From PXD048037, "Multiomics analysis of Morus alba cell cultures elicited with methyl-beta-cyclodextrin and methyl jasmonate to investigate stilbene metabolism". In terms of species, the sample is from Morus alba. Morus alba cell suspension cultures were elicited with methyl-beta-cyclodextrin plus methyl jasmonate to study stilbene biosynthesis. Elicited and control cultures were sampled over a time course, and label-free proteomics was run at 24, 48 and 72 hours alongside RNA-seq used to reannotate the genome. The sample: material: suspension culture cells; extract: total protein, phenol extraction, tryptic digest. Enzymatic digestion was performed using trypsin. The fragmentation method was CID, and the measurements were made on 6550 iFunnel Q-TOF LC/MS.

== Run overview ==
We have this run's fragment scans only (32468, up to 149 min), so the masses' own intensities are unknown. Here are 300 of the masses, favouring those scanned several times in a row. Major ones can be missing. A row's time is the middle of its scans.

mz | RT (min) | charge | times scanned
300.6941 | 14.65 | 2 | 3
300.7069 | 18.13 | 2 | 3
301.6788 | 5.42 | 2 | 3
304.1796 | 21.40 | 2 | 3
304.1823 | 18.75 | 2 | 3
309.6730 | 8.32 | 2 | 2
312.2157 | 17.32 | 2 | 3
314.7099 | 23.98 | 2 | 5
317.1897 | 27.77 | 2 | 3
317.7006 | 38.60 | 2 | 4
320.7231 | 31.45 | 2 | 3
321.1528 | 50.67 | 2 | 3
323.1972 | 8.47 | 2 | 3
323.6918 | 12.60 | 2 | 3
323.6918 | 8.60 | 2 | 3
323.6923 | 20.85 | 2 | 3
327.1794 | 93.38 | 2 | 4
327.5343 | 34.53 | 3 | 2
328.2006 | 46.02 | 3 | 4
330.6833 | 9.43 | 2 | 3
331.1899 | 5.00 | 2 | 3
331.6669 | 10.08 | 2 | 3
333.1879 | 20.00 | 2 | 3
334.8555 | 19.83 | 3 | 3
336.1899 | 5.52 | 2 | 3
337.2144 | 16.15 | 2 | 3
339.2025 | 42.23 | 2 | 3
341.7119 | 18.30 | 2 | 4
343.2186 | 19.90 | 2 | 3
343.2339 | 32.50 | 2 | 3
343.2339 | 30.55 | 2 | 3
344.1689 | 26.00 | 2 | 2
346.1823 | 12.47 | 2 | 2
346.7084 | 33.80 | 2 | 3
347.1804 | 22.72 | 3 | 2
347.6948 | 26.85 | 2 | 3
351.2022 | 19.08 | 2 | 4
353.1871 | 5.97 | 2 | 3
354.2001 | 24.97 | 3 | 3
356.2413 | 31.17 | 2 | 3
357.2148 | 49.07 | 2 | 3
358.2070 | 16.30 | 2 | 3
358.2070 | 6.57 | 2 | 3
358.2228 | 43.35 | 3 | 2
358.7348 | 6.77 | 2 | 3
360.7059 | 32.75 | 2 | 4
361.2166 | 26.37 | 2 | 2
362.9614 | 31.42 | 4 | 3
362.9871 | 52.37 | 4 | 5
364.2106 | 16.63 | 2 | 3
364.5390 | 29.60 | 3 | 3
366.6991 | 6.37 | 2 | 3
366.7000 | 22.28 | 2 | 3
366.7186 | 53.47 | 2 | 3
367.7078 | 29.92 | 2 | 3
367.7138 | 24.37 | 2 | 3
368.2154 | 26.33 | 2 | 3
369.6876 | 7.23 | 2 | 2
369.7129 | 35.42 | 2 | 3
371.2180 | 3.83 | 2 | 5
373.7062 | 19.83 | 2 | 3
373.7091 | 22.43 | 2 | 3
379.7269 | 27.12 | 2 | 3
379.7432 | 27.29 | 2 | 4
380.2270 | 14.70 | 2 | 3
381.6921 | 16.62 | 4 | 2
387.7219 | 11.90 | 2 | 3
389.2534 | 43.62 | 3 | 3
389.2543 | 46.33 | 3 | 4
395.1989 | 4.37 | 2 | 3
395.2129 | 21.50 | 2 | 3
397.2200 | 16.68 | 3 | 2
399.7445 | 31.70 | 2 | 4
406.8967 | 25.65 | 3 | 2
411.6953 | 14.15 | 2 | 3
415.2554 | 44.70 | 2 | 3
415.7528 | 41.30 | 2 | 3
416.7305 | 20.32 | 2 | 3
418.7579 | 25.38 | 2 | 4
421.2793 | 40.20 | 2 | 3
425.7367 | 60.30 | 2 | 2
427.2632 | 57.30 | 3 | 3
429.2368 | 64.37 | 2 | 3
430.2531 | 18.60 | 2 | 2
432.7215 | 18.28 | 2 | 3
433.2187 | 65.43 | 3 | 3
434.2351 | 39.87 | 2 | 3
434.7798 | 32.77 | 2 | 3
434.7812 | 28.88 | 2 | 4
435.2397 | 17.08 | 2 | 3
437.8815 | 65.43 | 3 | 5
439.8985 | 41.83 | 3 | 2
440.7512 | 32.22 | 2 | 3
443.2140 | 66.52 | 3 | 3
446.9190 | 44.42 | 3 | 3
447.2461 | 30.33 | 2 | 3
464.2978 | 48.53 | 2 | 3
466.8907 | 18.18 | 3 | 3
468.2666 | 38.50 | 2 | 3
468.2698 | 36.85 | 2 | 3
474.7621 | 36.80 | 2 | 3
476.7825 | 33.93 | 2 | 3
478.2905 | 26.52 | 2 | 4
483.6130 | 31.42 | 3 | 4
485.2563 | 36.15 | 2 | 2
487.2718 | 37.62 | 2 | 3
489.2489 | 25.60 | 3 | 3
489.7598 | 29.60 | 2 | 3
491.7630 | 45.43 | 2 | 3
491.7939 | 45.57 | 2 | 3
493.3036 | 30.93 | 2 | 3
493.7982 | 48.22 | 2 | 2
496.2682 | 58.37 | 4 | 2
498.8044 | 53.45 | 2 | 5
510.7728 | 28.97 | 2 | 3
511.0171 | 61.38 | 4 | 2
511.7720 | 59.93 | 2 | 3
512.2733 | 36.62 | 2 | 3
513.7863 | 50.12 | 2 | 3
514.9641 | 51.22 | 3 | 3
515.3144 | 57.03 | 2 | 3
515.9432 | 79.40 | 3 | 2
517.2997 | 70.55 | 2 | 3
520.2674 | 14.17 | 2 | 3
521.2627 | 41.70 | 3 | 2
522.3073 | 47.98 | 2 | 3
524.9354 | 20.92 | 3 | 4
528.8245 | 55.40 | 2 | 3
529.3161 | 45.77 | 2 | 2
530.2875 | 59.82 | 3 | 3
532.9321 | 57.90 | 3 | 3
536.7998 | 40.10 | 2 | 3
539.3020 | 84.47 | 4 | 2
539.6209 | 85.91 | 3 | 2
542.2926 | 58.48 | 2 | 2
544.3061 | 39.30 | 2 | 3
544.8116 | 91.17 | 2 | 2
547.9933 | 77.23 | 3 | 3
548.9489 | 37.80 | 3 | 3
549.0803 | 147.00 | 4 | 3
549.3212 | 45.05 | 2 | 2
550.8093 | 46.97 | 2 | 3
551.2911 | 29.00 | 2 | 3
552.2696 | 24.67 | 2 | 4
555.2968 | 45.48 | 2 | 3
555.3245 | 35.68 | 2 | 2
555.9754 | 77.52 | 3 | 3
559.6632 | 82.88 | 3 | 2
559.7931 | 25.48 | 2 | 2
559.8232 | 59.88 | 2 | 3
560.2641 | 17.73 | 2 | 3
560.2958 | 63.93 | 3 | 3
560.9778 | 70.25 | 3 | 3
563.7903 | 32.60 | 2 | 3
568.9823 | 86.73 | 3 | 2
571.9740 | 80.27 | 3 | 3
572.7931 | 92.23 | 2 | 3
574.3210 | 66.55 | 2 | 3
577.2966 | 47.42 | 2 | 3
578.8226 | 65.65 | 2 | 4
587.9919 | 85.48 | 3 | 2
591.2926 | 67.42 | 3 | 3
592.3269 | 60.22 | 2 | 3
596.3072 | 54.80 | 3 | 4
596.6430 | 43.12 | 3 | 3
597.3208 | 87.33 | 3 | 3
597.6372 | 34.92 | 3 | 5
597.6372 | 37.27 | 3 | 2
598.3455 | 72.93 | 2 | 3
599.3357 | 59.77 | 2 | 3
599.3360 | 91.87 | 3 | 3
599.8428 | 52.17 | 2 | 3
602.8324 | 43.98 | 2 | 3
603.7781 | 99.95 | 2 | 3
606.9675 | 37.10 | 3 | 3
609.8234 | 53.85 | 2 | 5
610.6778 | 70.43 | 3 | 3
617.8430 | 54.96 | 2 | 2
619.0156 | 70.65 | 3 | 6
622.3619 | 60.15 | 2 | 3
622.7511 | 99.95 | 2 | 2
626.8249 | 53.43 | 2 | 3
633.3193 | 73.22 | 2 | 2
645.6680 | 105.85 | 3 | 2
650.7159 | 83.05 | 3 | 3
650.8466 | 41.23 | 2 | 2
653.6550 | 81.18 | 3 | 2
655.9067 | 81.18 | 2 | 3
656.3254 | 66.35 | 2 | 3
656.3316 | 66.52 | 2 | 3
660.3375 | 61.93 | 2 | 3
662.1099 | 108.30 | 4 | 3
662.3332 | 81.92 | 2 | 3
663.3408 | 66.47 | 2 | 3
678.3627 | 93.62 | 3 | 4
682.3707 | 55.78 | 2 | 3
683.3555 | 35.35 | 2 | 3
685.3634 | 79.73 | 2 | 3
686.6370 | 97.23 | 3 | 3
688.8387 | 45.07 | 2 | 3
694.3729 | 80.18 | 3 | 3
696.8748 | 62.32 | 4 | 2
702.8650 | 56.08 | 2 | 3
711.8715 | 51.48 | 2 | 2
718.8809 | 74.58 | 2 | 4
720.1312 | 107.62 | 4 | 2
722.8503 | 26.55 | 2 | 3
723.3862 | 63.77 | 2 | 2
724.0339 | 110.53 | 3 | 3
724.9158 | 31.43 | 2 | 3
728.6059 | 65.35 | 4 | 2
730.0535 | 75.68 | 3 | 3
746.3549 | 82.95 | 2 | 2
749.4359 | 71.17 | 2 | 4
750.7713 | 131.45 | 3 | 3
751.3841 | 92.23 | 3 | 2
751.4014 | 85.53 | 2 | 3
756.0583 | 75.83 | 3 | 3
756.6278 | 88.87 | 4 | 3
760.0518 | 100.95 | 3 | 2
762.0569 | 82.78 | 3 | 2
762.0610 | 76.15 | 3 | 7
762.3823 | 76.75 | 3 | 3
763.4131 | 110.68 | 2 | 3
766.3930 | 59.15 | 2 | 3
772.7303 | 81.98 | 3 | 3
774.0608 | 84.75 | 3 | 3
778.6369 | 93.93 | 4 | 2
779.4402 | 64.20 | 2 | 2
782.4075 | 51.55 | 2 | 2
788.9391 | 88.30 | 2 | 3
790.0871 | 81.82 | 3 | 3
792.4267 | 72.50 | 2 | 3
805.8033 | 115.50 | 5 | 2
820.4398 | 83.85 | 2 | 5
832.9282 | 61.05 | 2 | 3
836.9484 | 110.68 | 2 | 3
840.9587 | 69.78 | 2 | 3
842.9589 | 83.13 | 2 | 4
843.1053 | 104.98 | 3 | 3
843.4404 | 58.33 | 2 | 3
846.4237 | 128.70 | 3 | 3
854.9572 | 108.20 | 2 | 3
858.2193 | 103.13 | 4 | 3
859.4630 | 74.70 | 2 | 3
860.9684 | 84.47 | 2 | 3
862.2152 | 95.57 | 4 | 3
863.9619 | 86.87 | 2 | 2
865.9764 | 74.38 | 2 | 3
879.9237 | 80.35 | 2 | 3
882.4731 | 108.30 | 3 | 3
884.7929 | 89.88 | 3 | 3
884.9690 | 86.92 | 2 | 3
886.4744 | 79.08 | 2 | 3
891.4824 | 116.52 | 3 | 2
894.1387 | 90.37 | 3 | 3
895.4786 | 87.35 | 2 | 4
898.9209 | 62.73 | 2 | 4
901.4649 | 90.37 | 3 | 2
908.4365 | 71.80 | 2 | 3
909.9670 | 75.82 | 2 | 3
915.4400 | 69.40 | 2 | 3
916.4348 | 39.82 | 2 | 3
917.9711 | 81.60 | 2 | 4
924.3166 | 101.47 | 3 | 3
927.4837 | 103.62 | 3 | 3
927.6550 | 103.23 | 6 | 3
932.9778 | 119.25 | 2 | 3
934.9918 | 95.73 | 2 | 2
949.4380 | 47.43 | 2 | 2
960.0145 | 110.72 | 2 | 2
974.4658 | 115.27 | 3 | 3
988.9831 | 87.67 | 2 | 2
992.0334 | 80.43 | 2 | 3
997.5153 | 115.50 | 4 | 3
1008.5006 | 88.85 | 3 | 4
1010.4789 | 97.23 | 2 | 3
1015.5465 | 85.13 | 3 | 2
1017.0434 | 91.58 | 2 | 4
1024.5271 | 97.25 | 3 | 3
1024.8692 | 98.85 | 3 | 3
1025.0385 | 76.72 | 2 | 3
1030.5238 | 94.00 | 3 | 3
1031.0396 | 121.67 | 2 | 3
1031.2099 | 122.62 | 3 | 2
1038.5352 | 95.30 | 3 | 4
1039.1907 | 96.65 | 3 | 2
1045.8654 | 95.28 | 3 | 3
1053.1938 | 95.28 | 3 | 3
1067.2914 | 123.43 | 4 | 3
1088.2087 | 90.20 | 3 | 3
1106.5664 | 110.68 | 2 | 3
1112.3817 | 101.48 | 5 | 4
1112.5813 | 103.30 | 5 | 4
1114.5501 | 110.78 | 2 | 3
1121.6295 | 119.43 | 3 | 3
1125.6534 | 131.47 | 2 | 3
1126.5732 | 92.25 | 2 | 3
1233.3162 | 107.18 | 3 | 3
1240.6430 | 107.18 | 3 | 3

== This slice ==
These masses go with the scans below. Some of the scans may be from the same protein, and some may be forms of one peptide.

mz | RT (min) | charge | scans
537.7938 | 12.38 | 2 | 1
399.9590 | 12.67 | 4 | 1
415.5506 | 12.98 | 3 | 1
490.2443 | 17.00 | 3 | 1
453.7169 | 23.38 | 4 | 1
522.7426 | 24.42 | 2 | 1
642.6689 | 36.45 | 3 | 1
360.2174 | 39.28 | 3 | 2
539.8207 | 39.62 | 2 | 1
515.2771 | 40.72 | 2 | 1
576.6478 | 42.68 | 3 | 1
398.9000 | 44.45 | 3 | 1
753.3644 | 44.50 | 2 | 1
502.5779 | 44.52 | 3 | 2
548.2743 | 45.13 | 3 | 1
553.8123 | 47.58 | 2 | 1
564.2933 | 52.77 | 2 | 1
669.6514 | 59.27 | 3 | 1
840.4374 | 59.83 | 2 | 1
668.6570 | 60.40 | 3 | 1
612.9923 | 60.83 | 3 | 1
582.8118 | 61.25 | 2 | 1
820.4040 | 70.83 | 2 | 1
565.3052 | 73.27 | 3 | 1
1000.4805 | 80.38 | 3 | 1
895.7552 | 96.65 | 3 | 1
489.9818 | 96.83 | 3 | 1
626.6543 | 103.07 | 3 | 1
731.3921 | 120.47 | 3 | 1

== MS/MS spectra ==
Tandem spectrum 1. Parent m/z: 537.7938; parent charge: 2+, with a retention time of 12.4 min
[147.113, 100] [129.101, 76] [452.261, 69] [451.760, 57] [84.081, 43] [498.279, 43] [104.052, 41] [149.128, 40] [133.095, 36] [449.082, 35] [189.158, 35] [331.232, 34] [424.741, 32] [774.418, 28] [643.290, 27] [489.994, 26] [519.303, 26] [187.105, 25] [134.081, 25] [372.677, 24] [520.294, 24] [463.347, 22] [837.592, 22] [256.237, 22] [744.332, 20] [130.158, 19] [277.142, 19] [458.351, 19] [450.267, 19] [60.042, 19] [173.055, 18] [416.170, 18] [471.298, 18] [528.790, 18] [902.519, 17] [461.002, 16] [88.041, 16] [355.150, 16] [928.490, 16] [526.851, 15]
Suggested sequence: GDKDVQTAIK
How sure: strong, 90%
Protein: Tryptophan synthase (L484_017799, W9RBZ6, Morus notabilis)
Peak annotations: y1 = 147.113 | y1-18 = 129.101 | y8^2 = 451.760 | imm(K-17) = 84.081 | y3 = 331.232 | y7 = 774.418 | b6 = 643.290 | b7^2 = 372.677 | b2 = 173.055 | b4 = 416.170 | prec-18^2 = 528.790 | y8 = 902.519 | b9 = 928.490

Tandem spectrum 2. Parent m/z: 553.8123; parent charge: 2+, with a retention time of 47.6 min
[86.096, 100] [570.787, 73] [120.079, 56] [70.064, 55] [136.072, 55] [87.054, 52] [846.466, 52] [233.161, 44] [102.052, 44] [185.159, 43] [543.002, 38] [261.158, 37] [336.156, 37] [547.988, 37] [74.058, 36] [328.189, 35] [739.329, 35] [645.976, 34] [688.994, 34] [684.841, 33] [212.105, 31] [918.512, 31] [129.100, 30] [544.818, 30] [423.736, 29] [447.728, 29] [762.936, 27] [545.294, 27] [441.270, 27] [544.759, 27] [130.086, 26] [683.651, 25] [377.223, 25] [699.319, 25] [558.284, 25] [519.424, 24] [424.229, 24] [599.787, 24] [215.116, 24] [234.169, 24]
Suggested sequence: unknown

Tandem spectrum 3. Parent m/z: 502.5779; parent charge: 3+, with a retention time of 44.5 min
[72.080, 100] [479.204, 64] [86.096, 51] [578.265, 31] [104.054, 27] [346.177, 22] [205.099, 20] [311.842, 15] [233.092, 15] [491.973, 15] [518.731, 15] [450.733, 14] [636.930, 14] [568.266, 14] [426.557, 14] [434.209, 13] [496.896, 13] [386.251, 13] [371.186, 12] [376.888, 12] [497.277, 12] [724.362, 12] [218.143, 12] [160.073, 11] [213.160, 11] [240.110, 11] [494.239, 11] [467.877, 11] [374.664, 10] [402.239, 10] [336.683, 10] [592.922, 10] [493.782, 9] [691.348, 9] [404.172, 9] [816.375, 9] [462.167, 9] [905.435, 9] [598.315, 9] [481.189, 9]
Suggested sequence: VGDVVGAGC(+57.02)LVGSC(+57.02)R
How sure: strong, 90%
Protein: Cinnamyl alcohol dehydrogenase (CAD1, A0A679C7U4, Morus alba)
Peak annotations: imm(V) = 72.080 | y4 = 479.204 | imm(L/I) = 86.096 | y5 = 578.265 | y6^2 = 346.177 | y10^2 = 518.731 | y11^2 = 568.266 | prec-17^3 = 496.896 | b4 = 371.186 | y6 = 691.348 | y3-18 = 404.172 | y4-17 = 462.167 | b7 = 598.315

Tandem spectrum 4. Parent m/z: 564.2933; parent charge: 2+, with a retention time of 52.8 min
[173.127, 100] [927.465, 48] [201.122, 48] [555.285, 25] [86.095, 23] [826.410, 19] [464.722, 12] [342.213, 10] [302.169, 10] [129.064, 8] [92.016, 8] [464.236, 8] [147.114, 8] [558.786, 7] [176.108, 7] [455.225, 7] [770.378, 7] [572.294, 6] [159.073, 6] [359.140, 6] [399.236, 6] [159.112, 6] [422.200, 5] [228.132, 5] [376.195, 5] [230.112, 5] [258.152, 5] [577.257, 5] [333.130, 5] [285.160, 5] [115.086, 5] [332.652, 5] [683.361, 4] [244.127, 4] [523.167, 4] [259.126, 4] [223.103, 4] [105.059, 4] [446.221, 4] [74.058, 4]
Suggested sequence: SITGSFIGSMK
How sure: very strong, 99%
Protein: Cinnamyl alcohol dehydrogenase (CAD1, A0A679C7U4, Morus alba)
Peak annotations: a2 = 173.127 | y9 = 927.465 | b2 = 201.122 | prec-18^2 = 555.285 | imm(L/I) = 86.095 | y8 = 826.410 | b3 = 302.169 | y9^2 = 464.236 | y1 = 147.114 | y9-18^2 = 455.225 | y4 = 422.200 | y7-18^2 = 376.195 | b5 = 446.221

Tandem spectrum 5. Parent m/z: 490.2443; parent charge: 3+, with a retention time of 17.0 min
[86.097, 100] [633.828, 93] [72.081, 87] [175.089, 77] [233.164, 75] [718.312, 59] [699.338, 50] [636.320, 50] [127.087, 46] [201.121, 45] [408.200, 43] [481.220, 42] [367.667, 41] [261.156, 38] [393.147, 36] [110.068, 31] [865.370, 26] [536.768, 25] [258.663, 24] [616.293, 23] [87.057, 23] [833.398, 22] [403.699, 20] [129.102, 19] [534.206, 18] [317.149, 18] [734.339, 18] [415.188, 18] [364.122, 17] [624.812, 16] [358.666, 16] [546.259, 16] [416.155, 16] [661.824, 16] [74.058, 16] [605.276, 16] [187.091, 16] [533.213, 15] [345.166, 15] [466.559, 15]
Suggested sequence: AMGHHVTVISSSDK
How sure: very strong, 99%
Protein: Cinnamyl alcohol dehydrogenase (CAD1, A0A679C7U4, Morus alba)
Peak annotations: imm(L/I) = 86.097 | y12^2 = 633.828 | imm(V) = 72.081 | y3^2 = 175.089 | y13^2 = 699.338 | y6 = 636.320 | internal VT = 201.121 | b8-18^2 = 408.200 | b7^2 = 367.667 | imm(H) = 110.068 | b8 = 833.398 | y1-18 = 129.102 | b6^2 = 317.149 | b7 = 734.339 | y12-18^2 = 624.812 | b7-18^2 = 358.666 | b13^2 = 661.824

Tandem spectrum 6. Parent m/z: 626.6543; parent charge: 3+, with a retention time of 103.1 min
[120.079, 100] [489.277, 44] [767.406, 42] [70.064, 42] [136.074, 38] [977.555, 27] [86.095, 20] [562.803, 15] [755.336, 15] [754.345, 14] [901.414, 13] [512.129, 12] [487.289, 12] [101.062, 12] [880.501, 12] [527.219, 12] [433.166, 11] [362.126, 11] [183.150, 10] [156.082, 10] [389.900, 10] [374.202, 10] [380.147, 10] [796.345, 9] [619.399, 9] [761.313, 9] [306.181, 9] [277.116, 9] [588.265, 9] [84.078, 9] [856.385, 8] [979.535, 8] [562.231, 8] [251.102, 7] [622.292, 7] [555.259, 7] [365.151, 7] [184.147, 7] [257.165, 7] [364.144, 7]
Suggested sequence: YSEFINFPIYLWASK
How sure: very strong, 99%
Protein: Endoplasmin homolog (L484_021880, W9SBY5, Morus notabilis)
Peak annotations: imm(F) = 120.079 | y8^2 = 489.277 | y6 = 767.406 | imm(P) = 70.064 | imm(Y) = 136.074 | y8 = 977.555 | imm(L/I) = 86.095 | y9^2 = 562.803 | b6 = 754.345 | b7 = 901.414 | y7 = 880.501 | b4 = 527.219 | b3 = 380.147 | b2 = 251.102 | b5-18 = 622.292

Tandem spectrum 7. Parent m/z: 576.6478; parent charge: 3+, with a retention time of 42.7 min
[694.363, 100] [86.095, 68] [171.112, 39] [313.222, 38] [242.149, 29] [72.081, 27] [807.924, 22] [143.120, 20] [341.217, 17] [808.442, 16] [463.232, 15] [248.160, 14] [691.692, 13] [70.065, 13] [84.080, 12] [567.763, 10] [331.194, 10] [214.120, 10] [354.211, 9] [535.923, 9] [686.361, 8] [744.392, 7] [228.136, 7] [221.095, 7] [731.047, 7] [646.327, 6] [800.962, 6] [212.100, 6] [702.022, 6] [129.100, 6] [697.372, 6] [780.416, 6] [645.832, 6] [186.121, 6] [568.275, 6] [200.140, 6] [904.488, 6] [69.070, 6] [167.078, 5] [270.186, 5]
Suggested sequence: IGAVPNGLSTDSDVVKR
How sure: strong, 90%
Protein: Endoplasmin homolog (L484_021880, W9SBY5, Morus notabilis)
Peak annotations: y13^2 = 694.363 | imm(L/I) = 86.095 | b2 = 171.112 | a4 = 313.222 | b3 = 242.149 | imm(V) = 72.081 | y16^2 = 807.924 | a2 = 143.120 | b4 = 341.217 | imm(P) = 70.065 | imm(K-17) = 84.080 | y12^2 = 645.832

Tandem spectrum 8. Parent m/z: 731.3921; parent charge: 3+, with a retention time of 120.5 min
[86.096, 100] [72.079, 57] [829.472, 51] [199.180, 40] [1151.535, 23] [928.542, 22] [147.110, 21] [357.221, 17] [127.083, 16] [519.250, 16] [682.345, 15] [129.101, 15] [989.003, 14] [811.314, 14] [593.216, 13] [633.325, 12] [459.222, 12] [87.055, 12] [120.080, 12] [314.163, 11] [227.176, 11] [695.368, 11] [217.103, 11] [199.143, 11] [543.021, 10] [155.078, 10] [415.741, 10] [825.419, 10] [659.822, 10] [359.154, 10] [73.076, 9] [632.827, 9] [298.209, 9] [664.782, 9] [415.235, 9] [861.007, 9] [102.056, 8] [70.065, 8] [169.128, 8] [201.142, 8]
Suggested sequence: LIAGDSDFFANLVVDAVQAVK
How sure: strong, 90%
Protein: T-complex protein 1 subunit alpha (L484_021782, W9R3R8, Morus notabilis)
Peak annotations: imm(L/I) = 86.096 | imm(V) = 72.079 | y8 = 829.472 | a2 = 199.180 | b11 = 1151.535 | y9 = 928.542 | y1 = 147.110 | y1-18 = 129.101 | imm(N) = 87.055 | imm(F) = 120.080 | b2 = 227.176 | internal VV = 199.143 | b3 = 298.209 | y8^2 = 415.235

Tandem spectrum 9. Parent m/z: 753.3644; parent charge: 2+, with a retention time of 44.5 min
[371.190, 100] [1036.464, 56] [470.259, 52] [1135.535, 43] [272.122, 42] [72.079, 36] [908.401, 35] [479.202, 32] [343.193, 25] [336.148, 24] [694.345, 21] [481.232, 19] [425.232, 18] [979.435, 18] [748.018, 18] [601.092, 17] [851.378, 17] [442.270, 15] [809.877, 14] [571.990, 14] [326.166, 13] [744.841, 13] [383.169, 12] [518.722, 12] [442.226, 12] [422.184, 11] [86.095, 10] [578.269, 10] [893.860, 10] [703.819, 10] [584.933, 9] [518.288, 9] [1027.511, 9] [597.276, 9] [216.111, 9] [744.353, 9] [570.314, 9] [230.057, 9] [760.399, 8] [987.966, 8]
Same neutral mass as scan 3, in a different charge state and at about the same time. The peaks in common include scan 3's b4, y4 and y5.
Suggested sequence: VGDVVGAGC(+57.02)LVGSC(+57.02)R
How sure: very strong, 99%
Protein: Cinnamyl alcohol dehydrogenase (CAD1, A0A679C7U4, Morus alba)
Peak annotations: b4 = 371.190 | y10 = 1036.464 | b5 = 470.259 | y11 = 1135.535 | b3 = 272.122 | imm(V) = 72.079 | y8 = 908.401 | y4 = 479.202 | a4 = 343.193 | y9 = 979.435 | y7 = 851.378 | prec-17^2 = 744.841 | y3 = 422.184 | imm(L/I) = 86.095 | y5 = 578.269 | y14^2 = 703.819 | b11 = 1027.511 | prec-18^2 = 744.353

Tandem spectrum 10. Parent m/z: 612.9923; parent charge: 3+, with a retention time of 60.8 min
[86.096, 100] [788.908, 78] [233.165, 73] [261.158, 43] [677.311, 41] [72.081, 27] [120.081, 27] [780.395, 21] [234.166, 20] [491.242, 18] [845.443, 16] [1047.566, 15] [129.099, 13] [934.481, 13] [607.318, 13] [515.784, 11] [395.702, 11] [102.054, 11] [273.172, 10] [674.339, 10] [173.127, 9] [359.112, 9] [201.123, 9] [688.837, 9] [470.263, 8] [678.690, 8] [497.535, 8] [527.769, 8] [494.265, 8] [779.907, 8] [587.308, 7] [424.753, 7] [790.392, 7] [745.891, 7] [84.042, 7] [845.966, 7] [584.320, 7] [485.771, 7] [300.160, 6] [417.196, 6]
Suggested sequence: FLSLTDKEILGEGDTAK
How sure: strong, 90%
Protein: Endoplasmin homolog (L484_021880, W9SBY5, Morus notabilis)
Peak annotations: imm(L/I) = 86.096 | y15^2 = 788.908 | a2 = 233.165 | b2 = 261.158 | y7 = 677.311 | imm(F) = 120.081 | y15-17^2 = 780.395 | y5 = 491.242 | y16^2 = 845.443 | b9 = 1047.566 | b8 = 934.481 | prec-17^3 = 607.318 | y8^2 = 395.702 | imm(E) = 102.054 | y2-17 = 201.123 | y13^2 = 688.837 | y15-18^2 = 779.907 | y8 = 790.392 | y4-17 = 417.196

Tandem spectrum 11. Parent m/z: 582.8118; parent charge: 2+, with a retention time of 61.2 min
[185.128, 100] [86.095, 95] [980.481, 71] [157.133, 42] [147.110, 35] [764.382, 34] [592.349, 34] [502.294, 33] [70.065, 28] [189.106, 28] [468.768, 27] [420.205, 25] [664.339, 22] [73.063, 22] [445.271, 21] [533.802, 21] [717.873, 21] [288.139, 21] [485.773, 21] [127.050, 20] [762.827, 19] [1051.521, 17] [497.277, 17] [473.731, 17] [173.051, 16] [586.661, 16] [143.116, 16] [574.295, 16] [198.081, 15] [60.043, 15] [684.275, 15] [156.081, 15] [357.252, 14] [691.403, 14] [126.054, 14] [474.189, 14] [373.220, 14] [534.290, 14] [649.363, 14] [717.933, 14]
Suggested sequence: IACIDFNLQK
How sure: very strong, 99%
Protein: T-complex protein 1 subunit alpha (L484_021782, W9R3R8, Morus notabilis)
Peak annotations: b2 = 185.128 | imm(L/I) = 86.095 | y8 = 980.481 | a2 = 157.133 | y1 = 147.110 | y6 = 764.382 | y4 = 502.294 | b3 = 288.139 | y9 = 1051.521 | prec-17^2 = 574.295 | y5 = 649.363

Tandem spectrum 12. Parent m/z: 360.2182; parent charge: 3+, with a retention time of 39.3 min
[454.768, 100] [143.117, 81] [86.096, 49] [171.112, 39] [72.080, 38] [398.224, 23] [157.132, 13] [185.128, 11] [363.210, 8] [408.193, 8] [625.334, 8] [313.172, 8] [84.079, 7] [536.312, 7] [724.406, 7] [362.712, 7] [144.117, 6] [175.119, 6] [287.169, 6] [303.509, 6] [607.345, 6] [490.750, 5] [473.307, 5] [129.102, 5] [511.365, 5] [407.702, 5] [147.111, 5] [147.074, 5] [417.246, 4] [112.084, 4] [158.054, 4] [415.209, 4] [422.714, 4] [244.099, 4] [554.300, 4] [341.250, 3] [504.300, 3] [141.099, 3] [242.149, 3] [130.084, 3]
Suggested sequence: AVLAVAHLER
How sure: very strong, 99%
Protein: T-complex protein 1 subunit epsilon (L484_027635, W9RKH7, Morus notabilis)
Peak annotations: y8^2 = 454.768 | a2 = 143.117 | imm(L/I) = 86.096 | b2 = 171.112 | imm(V) = 72.080 | y7^2 = 398.224 | internal LA-28 = 157.132 | internal LA = 185.128 | y5 = 625.334 | y5^2 = 313.172 | y6 = 724.406 | y6^2 = 362.712 | y1 = 175.119 | y3 = 417.246 | y4 = 554.300 | y9^2 = 504.300 | internal AVA = 242.149

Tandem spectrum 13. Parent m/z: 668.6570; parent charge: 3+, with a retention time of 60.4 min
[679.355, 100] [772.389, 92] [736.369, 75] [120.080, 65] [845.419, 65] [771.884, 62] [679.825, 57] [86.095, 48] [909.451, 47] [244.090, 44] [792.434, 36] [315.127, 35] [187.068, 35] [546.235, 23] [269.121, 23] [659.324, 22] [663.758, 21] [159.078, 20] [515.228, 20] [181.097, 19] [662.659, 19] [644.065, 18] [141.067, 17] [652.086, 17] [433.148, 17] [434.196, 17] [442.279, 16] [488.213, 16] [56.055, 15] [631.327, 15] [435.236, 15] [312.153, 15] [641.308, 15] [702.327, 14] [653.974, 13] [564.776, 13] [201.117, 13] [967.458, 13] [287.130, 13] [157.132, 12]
Suggested sequence: ADGAFAISEDRWNEPLGR
How sure: strong, 90%
Protein: Endoplasmin homolog (L484_021880, W9SBY5, Morus notabilis)
Peak annotations: y13^2 13C = 772.389 | y12^2 = 736.369 | imm(F) = 120.080 | y14^2 = 845.419 | y13^2 = 771.884 | y11^2 = 679.825 | imm(L/I) = 86.095 | y16^2 = 909.451 | b3 = 244.090 | b4 = 315.127 | b2 = 187.068 | a2 = 159.078 | b6-18 = 515.228 | prec-18^3 = 662.659 | y4 = 442.279

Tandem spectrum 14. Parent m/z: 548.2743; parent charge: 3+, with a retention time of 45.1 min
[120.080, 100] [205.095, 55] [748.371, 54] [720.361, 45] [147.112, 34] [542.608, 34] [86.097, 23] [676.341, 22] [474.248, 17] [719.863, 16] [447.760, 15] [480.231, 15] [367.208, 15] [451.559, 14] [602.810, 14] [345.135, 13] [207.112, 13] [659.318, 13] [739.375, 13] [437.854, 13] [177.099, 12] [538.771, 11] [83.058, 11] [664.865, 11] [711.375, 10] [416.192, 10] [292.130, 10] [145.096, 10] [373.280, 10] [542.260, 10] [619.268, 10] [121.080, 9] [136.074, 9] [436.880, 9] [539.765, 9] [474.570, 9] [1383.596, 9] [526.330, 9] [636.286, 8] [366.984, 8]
Suggested sequence: FGSFQESSREDLIK
How sure: very strong, 99%
Protein: Proteasome subunit alpha type (L484_009012, W9RHL2, Morus notabilis)
Peak annotations: imm(F) = 120.080 | b2 = 205.095 | y13^2 = 748.371 | y1 = 147.112 | prec-17^3 = 542.608 | imm(L/I) = 86.097 | y11^2 = 676.341 | y12^2 = 719.863 | y10^2 = 602.810 | y13-18^2 = 739.375 | a2 = 177.099 | b3 = 292.130 | y3 = 373.280 | prec-18^3 = 542.260 | b12 = 1383.596

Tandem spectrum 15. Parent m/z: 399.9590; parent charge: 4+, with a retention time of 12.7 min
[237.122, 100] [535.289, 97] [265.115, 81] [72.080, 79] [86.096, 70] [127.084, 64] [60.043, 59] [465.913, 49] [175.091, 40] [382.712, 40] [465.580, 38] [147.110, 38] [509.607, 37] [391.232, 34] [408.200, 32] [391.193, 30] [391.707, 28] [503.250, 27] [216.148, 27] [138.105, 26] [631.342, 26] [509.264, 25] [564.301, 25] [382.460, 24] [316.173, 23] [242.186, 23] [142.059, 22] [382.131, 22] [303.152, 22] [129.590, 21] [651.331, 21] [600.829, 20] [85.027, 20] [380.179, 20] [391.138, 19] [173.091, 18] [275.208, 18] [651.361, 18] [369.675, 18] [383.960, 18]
Suggested sequence: AMGHHVTVISSSDKK
How sure: very strong, 99%
Protein: Cinnamyl alcohol dehydrogenase (CAD1, A0A679C7U4, Morus alba)
Peak annotations: imm(V) = 72.080 | imm(L/I) = 86.096 | imm(S) = 60.043 | y13^3 13C = 465.913 | a2 = 175.091 | y7^2 = 382.712 | y13^3 = 465.580 | b8-18^2 = 408.200 | y2^2 = 138.105 | y14^3 = 509.264 | y5 = 564.301 | b9^3 = 316.173 | y6 = 651.331 | y11^2 = 600.829 | y2 = 275.208

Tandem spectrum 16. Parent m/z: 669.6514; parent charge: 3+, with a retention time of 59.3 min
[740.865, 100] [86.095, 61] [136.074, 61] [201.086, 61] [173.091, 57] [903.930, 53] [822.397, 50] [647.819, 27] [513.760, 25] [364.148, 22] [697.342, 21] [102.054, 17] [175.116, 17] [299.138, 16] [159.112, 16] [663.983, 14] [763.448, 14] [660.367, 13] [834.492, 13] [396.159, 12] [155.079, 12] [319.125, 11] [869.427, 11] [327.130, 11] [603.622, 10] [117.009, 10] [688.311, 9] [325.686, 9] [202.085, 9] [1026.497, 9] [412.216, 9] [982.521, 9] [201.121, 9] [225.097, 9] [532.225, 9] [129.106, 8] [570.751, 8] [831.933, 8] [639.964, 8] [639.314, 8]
Suggested sequence: AEYYSVTDDEALEAFKR
How sure: very strong, 99%
Protein: Tryptophan synthase (L484_017799, W9RBZ6, Morus notabilis)
Peak annotations: y13^2 = 740.865 | imm(L/I) = 86.095 | imm(Y) = 136.074 | b2 = 201.086 | a2 = 173.091 | y15^2 = 903.930 | y14^2 = 822.397 | y11^2 = 647.819 | b3 = 364.148 | y12^2 = 697.342 | imm(E) = 102.054 | y1 = 175.116 | prec-17^3 = 663.983 | y6 = 763.448 | y7 = 834.492 | y5^2 = 325.686 | y11-17^2 = 639.314

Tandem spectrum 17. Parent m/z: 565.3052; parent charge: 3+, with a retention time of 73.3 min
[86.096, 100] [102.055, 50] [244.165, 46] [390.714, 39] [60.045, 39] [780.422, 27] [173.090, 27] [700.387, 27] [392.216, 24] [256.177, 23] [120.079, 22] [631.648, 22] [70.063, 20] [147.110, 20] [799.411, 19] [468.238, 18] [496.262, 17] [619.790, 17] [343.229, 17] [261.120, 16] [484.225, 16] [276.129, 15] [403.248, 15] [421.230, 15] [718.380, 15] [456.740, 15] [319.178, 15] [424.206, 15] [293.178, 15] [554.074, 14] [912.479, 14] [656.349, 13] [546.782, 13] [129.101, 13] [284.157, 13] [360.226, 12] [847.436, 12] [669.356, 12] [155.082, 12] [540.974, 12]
Suggested sequence: RVFISDEFDELVPK
How sure: strong, 90%
Protein: Endoplasmin homolog (L484_021880, W9SBY5, Morus notabilis)
Peak annotations: imm(L/I) = 86.096 | imm(E) = 102.055 | y2 = 244.165 | imm(S) = 60.045 | y6 = 700.387 | b2 = 256.177 | b2-17^2 = 120.079 | imm(P) = 70.063 | y1 = 147.110 | b10^2 = 619.790 | y3 = 343.229 | b3 = 403.248 | b6 = 718.380 | y5^2 = 293.178 | y1-18 = 129.101 | internal VFI = 360.226 | b7 = 847.436

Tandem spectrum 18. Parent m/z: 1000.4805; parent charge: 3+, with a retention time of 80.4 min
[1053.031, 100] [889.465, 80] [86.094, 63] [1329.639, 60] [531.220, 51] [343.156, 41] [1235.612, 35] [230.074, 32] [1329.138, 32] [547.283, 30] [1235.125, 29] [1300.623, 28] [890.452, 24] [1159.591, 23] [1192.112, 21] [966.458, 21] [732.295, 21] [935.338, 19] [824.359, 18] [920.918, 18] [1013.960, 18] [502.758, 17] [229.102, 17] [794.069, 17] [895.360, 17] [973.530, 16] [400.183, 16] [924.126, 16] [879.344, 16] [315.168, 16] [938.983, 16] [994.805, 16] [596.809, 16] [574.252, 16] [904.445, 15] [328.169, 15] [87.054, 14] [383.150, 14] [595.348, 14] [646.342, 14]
Suggested sequence: NDLGMSNYPMVPGHEVVGEVVEVGSEVR
How sure: strong, 90%
Protein: Cinnamyl alcohol dehydrogenase (CAD1, A0A679C7U4, Morus alba)
Peak annotations: y20^2 = 1053.031 | y17^2 = 889.465 | imm(L/I) = 86.094 | y25^2 13C = 1329.639 | b5 = 531.220 | b3 = 343.156 | b2 = 230.074 | y25^2 = 1329.138 | y5 = 547.283 | y23^2 = 1235.125 | y24^2 = 1300.623 | y11 = 1159.591 | b7 = 732.295 | b17^2 = 920.918 | b19^2 = 1013.960 | b8 = 895.360 | y9 = 973.530 | b4 = 400.183 | a3 = 315.168 | y18^2 = 938.983 | prec-17^3 = 994.805 | internal PMV = 328.169 | a1 = 87.054 | b4-17 = 383.150 | y6 = 646.342

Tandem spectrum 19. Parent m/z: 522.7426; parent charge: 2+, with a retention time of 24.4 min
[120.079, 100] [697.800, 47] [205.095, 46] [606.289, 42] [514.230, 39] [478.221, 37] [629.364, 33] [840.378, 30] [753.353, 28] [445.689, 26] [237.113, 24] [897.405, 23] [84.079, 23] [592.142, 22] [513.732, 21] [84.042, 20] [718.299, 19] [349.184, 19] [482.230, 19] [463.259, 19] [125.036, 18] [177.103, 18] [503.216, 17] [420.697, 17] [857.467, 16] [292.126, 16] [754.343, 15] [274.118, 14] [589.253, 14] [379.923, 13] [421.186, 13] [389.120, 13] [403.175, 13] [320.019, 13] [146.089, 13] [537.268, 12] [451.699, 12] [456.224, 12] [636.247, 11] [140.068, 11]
Compared with scan 14, the neutral mass is about 598.33 Da lighter. Shared peaks include scan 14's b2 and b3. Moved by the same mass, divided by the ion's charge: that scan's y12^2 to 420.697 (y7^2 here).
Suggested sequence: FGSFQESSR
How sure: very strong, 99%
Protein: Proteasome subunit alpha type (L484_009012, W9RHL2, Morus notabilis)
Peak annotations: imm(F) = 120.079 | b2 = 205.095 | y5 = 606.289 | prec-17^2 = 514.230 | y4 = 478.221 | y7 = 840.378 | y6 = 753.353 | y8 = 897.405 | prec-18^2 = 513.732 | y3 = 349.184 | a2 = 177.103 | y7^2 = 420.697 | b3 = 292.126 | b3-18 = 274.118 | y5-17 = 589.253 | b4-18 = 421.186

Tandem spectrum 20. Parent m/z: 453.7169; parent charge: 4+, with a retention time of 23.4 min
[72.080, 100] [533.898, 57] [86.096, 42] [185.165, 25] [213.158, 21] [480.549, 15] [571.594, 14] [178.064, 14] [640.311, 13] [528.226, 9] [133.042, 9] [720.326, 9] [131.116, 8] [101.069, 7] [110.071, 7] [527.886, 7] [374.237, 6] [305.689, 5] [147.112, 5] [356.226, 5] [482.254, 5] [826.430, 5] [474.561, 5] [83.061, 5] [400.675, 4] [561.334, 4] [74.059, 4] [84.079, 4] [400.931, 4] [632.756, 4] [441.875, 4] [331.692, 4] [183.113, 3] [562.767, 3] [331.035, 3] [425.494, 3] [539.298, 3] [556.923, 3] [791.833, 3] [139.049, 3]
Suggested sequence: VLC(+57.02)C(+57.02)GVC(+57.02)HTDVHQVK
How sure: very strong, 99%
Protein: Cinnamyl alcohol dehydrogenase (CAD1, A0A679C7U4, Morus alba)
Peak annotations: imm(V) = 72.080 | y13^3 = 533.898 | imm(L/I) = 86.096 | a2 = 185.165 | b2 = 213.158 | y12^3 = 480.549 | y14^3 = 571.594 | y11^2 = 640.311 | imm(C(cam)) = 133.042 | y12^2 = 720.326 | imm(Q) = 101.069 | imm(H) = 110.071 | y3 = 374.237 | y5^2 = 305.689 | y1 = 147.112 | y3-18 = 356.226 | y8^2 = 482.254 | y7 = 826.430 | y13^4 = 400.675 | y1^2 = 74.059 | imm(K-17) = 84.079 | y13-17^2 = 791.833

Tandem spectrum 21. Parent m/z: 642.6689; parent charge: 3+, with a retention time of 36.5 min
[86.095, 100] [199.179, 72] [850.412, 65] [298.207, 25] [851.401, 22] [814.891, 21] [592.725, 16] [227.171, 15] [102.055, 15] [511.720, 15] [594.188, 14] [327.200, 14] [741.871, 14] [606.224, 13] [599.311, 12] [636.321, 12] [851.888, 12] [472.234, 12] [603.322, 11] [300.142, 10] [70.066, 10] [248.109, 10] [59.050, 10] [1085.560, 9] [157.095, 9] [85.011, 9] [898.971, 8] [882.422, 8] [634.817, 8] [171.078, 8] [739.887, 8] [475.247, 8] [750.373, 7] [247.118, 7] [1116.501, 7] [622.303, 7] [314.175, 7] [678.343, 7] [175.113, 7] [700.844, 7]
Suggested sequence: IIAETGAGQHGVATATVCAR
How sure: moderate, 75%
Protein: Tryptophan synthase (L484_017799, W9RBZ6, Morus notabilis), if the peptide is right
Peak annotations: imm(L/I) = 86.095 | a2 = 199.179 | y18^2 = 850.412 | b3 = 298.207 | y17^2 = 814.891 | imm(E) = 102.055 | y16-17^2 = 741.871 | b13^2 = 603.322 | y11 = 1085.560 | b16^2 = 739.887 | y16^2 = 750.373

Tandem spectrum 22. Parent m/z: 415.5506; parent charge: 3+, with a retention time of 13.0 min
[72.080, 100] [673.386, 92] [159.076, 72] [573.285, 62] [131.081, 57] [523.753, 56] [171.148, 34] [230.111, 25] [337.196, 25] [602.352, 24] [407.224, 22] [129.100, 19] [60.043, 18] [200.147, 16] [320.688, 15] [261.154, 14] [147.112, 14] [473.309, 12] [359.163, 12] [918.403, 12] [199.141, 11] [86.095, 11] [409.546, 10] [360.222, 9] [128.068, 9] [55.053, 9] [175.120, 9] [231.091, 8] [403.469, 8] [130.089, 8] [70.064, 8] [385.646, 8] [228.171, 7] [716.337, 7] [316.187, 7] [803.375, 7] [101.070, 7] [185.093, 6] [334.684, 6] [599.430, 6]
Suggested sequence: VVKDPEDESVK
How sure: very strong, 99%
Protein: Endoplasmin homolog (L484_021880, W9SBY5, Morus notabilis)
Peak annotations: imm(V) = 72.080 | y10^2 = 573.285 | y9^2 = 523.753 | a2 = 171.148 | y1-18 = 129.100 | imm(S) = 60.043 | b5-18^2 = 261.154 | y1 = 147.112 | y8 = 918.403 | b2 = 199.141 | prec-18^3 = 409.546 | imm(P) = 70.064 | y2-18 = 228.171 | y3-17 = 316.187 | y7 = 803.375 | b6^2 = 334.684

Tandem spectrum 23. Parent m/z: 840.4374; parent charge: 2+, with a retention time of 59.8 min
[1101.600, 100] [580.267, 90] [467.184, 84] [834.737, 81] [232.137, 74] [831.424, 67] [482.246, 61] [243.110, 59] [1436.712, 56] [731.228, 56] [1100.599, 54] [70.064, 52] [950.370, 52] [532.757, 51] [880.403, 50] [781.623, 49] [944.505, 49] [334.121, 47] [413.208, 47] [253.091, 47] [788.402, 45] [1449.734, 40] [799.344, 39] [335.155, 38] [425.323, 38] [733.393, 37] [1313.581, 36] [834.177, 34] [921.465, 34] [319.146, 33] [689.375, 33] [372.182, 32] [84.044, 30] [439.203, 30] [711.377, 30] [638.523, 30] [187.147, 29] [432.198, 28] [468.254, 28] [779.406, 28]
Suggested sequence: VDDHIGVAIAGLTADGR
How sure: strong, 90%
Protein: Proteasome subunit alpha type (L484_009012, W9RHL2, Morus notabilis)
Peak annotations: b5 = 580.267 | b4 = 467.184 | y2 = 232.137 | prec-18^2 = 831.424 | y12 = 1100.599 | y10 = 944.505 | y15^2 = 733.393 | y8-17^2 = 372.182

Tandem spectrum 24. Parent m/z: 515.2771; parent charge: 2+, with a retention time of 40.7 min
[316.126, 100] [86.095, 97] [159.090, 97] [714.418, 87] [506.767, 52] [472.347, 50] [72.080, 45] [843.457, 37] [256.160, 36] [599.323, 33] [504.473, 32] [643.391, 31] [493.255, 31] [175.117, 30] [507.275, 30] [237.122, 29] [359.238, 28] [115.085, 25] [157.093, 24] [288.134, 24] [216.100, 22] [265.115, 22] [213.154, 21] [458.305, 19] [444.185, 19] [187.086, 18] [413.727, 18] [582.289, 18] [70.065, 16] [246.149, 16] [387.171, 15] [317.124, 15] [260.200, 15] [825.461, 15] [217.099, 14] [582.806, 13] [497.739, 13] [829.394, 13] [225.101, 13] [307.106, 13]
Suggested sequence: WEAGQVLAR
How sure: very strong, 99%
Protein: Aminopeptidase N (L484_024255, W9QHB9, Morus notabilis)
Peak annotations: b2 = 316.126 | imm(L/I) = 86.095 | imm(W) = 159.090 | y7 = 714.418 | prec-17^2 = 506.767 | imm(V) = 72.080 | y8 = 843.457 | y6 = 643.391 | y1 = 175.117 | y3 = 359.238 | a2 = 288.134 | y4 = 458.305 | b4 = 444.185 | y8-17^2 = 413.727 | b3 = 387.171 | y8-18 = 825.461

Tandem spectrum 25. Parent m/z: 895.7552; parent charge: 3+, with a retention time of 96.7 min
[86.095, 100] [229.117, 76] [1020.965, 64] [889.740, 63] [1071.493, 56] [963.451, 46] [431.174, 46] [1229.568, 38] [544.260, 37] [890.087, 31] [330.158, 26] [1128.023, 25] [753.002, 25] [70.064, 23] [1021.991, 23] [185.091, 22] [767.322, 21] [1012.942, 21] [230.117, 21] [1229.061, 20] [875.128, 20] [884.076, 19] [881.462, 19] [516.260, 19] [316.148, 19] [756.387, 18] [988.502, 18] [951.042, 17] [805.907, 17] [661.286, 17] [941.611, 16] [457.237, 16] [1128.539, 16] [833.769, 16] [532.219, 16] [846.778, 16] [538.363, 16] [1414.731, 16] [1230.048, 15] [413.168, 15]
Suggested sequence: LDSDLTDSDLFFLLAHDSDEFNR
How sure: strong, 90%
Protein: Aminopeptidase N (L484_024255, W9QHB9, Morus notabilis)
Peak annotations: imm(L/I) = 86.095 | b2 = 229.117 | y17^2 = 1020.965 | prec-18^3 = 889.740 | y18^2 = 1071.493 | y16^2 = 963.451 | b4 = 431.174 | y21^2 13C = 1229.568 | b5 = 544.260 | y19^2 = 1128.023 | y6 = 767.322 | y21^2 = 1229.061 | b3 = 316.148 | b4-18 = 413.168

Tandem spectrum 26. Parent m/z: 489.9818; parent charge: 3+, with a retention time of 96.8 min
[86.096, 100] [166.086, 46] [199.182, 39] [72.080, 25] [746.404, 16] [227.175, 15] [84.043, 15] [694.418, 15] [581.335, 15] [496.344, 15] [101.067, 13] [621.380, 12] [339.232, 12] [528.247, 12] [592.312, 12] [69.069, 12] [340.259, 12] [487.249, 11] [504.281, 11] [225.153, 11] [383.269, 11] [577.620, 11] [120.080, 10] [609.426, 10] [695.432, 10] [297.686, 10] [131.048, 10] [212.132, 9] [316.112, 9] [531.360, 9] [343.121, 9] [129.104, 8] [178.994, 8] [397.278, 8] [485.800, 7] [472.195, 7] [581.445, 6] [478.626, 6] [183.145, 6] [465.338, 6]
Suggested sequence: LILLGVINKPLQF
How sure: very strong, 99%
Protein: Cinnamyl alcohol dehydrogenase (CAD1, A0A679C7U4, Morus alba)
Peak annotations: imm(L/I) = 86.096 | y1 = 166.086 | a2 = 199.182 | imm(V) = 72.080 | b2 = 227.175 | y11^2 = 621.380 | b3 = 340.259 | y4-17 = 487.249 | y4 = 504.281 | imm(F) = 120.080 | b6 = 609.426 | b10^2 = 531.360 | internal ILLG = 397.278

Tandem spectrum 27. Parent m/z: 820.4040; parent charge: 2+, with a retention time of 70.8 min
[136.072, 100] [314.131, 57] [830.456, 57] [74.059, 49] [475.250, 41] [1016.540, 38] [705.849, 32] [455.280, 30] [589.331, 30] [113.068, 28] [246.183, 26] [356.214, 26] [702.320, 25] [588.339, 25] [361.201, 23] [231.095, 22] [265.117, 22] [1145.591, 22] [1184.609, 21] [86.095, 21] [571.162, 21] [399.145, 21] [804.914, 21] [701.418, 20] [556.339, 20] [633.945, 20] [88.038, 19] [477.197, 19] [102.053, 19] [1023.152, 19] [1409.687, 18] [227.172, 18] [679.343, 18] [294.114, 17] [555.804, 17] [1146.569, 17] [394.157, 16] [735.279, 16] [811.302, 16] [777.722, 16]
Suggested sequence: ETTYEWELLNDVK
How sure: strong, 90%
Protein: Endoplasmin homolog (L484_021880, W9SBY5, Morus notabilis)
Peak annotations: b3-18 = 314.131 | y7 = 830.456 | imm(T) = 74.059 | y4 = 475.250 | y8 = 1016.540 | y2 = 246.183 | y5 = 588.339 | b2 = 231.095 | y9 = 1145.591 | imm(L/I) = 86.095 | y6 = 701.418 | imm(D) = 88.038 | b4-18 = 477.197 | y11 = 1409.687

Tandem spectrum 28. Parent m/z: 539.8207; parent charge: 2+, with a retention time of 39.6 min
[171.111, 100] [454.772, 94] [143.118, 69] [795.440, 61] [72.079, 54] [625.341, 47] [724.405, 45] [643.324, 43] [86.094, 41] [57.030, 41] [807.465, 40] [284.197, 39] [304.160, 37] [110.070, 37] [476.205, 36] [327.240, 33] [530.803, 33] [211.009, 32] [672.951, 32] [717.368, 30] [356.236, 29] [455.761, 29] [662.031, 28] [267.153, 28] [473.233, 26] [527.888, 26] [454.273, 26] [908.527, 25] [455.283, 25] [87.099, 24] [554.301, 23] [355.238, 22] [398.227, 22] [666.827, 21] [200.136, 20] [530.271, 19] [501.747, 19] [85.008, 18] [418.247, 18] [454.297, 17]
The same neutral mass as scan 12, in a different charge state and at about the same time. The peaks in common include that scan's b2, y4, y5, y6, y7^2 and y8^2.
Suggested sequence: AVLAVAHLER
How sure: very strong, 99%
Protein: T-complex protein 1 subunit epsilon (L484_027635, W9RKH7, Morus notabilis)
Peak annotations: b2 = 171.111 | y8^2 = 454.772 | a2 = 143.118 | y7 = 795.440 | imm(V) = 72.079 | y5 = 625.341 | y6 = 724.405 | imm(L/I) = 86.094 | b3 = 284.197 | y2 = 304.160 | imm(H) = 110.070 | a4 = 327.240 | y8 = 908.527 | y4 = 554.301 | b4 = 355.238 | y7^2 = 398.227 | b5 = 454.297

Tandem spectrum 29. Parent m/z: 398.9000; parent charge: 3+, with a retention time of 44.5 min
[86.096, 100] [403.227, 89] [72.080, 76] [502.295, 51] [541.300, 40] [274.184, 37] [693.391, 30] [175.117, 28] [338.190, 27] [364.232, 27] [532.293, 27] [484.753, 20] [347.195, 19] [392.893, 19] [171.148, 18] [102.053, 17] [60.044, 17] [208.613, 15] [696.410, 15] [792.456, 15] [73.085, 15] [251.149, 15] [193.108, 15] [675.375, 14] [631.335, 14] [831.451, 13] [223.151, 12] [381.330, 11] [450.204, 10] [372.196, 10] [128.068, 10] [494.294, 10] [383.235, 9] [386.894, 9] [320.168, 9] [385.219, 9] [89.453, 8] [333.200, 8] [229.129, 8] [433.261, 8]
Suggested sequence: ILHISEVEVR
How sure: very strong, 99%
Protein: Mitochondrial import inner membrane translocase subunit TIM44 (L484_005019, W9RRU8, Morus notabilis)
Peak annotations: imm(L/I) = 86.096 | y3 = 403.227 | imm(V) = 72.080 | y4 = 502.295 | y9^2 = 541.300 | y2 = 274.184 | b6 = 693.391 | y1 = 175.117 | b6-18^2 = 338.190 | b3 = 364.232 | y9-18^2 = 532.293 | y8^2 = 484.753 | b6^2 = 347.195 | prec-18^3 = 392.893 | imm(E) = 102.053 | imm(S) = 60.044 | b7 = 792.456 | internal LH = 251.149 | b6-18 = 675.375 | y5 = 631.335 | y7 = 831.451 | y3-18 = 385.219

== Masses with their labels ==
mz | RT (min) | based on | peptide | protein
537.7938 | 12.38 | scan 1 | GDKDVQTAIK | Tryptophan synthase (W9RBZ6)
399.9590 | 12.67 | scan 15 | AMGHHVTVISSSDKK | CAD1
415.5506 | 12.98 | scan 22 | VVKDPEDESVK | Endoplasmin homolog (W9SBY5)
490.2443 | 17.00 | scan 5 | AMGHHVTVISSSDK | CAD1
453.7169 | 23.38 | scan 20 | VLC(+57.02)C(+57.02)GVC(+57.02)HTDVHQVK | CAD1
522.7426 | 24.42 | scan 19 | FGSFQESSR | Proteasome subunit alpha type (W9RHL2)
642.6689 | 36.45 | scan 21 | IIAETGAGQHGVATATVCAR (uncertain) | Tryptophan synthase (W9RBZ6), if the peptide is right
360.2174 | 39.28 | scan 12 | AVLAVAHLER | T-complex protein 1 subunit epsilon (W9RKH7)
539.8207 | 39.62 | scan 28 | AVLAVAHLER | T-complex protein 1 subunit epsilon (W9RKH7)
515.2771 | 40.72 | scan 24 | WEAGQVLAR | Aminopeptidase N (W9QHB9)
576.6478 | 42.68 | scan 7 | IGAVPNGLSTDSDVVKR | Endoplasmin homolog (W9SBY5)
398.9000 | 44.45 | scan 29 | ILHISEVEVR | Mitochondrial import inner membrane translocase subunit TIM44 (W9RRU8)
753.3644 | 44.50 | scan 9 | VGDVVGAGC(+57.02)LVGSC(+57.02)R | CAD1
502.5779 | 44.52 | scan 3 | VGDVVGAGC(+57.02)LVGSC(+57.02)R | CAD1
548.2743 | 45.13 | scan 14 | FGSFQESSREDLIK | Proteasome subunit alpha type (W9RHL2)
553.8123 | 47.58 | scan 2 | unassigned | -
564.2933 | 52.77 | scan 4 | SITGSFIGSMK | CAD1
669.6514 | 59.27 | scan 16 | AEYYSVTDDEALEAFKR | Tryptophan synthase (W9RBZ6)
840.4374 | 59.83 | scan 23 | VDDHIGVAIAGLTADGR | Proteasome subunit alpha type (W9RHL2)
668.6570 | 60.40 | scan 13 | ADGAFAISEDRWNEPLGR | Endoplasmin homolog (W9SBY5)
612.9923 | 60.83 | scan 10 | FLSLTDKEILGEGDTAK | Endoplasmin homolog (W9SBY5)
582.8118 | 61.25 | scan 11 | IACIDFNLQK | T-complex protein 1 subunit alpha (W9R3R8)
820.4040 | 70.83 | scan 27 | ETTYEWELLNDVK | Endoplasmin homolog (W9SBY5)
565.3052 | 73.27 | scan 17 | RVFISDEFDELVPK | Endoplasmin homolog (W9SBY5)
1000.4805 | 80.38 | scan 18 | NDLGMSNYPMVPGHEVVGEVVEVGSEVR | CAD1
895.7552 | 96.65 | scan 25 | LDSDLTDSDLFFLLAHDSDEFNR | Aminopeptidase N (W9QHB9)
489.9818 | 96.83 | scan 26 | LILLGVINKPLQF | CAD1
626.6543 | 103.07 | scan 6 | YSEFINFPIYLWASK | Endoplasmin homolog (W9SBY5)
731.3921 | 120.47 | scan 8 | LIAGDSDFFANLVVDAVQAVK | T-complex protein 1 subunit alpha (W9R3R8)

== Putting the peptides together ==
- Scans 1 and 16: 2 peptides of Tryptophan synthase (L484_017799, W9RBZ6, Morus notabilis). These scans cover residues 400-416 and 457-466 of its 552 residues. Scan 21 may belong here too.
- Scans 3, 4, 5, 9, 15, 18, 20 and 26: 7 peptides of Cinnamyl alcohol dehydrogenase (CAD1, A0A679C7U4, Morus alba). These scans cover residues 41-83, 87-101, 202-216, 271-283 and 294-304 of its 357 residues.
- Scans 6, 7, 10, 13, 17, 22 and 27: 7 peptides of Endoplasmin homolog (L484_021880, W9SBY5, Morus notabilis). These scans cover residues 47-63, 121-137, 228-245, 273-287, 332-344, 421-434 and 723-733 of its 1004 residues.
- Scans 8 and 11: 2 peptides of T-complex protein 1 subunit alpha (L484_021782, W9R3R8, Morus notabilis). These scans cover residues 163-183 and 237-246 of its 557 residues.
- Scans 14, 19 and 23: 3 peptides of Proteasome subunit alpha type (L484_009012, W9RHL2, Morus notabilis). These scans cover residues 66-82 and 176-189 of its 286 residues.
- Scans 24 and 25: 2 peptides of Aminopeptidase N (L484_024255, W9QHB9, Morus notabilis). These scans cover residues 619-650 of its 948 residues.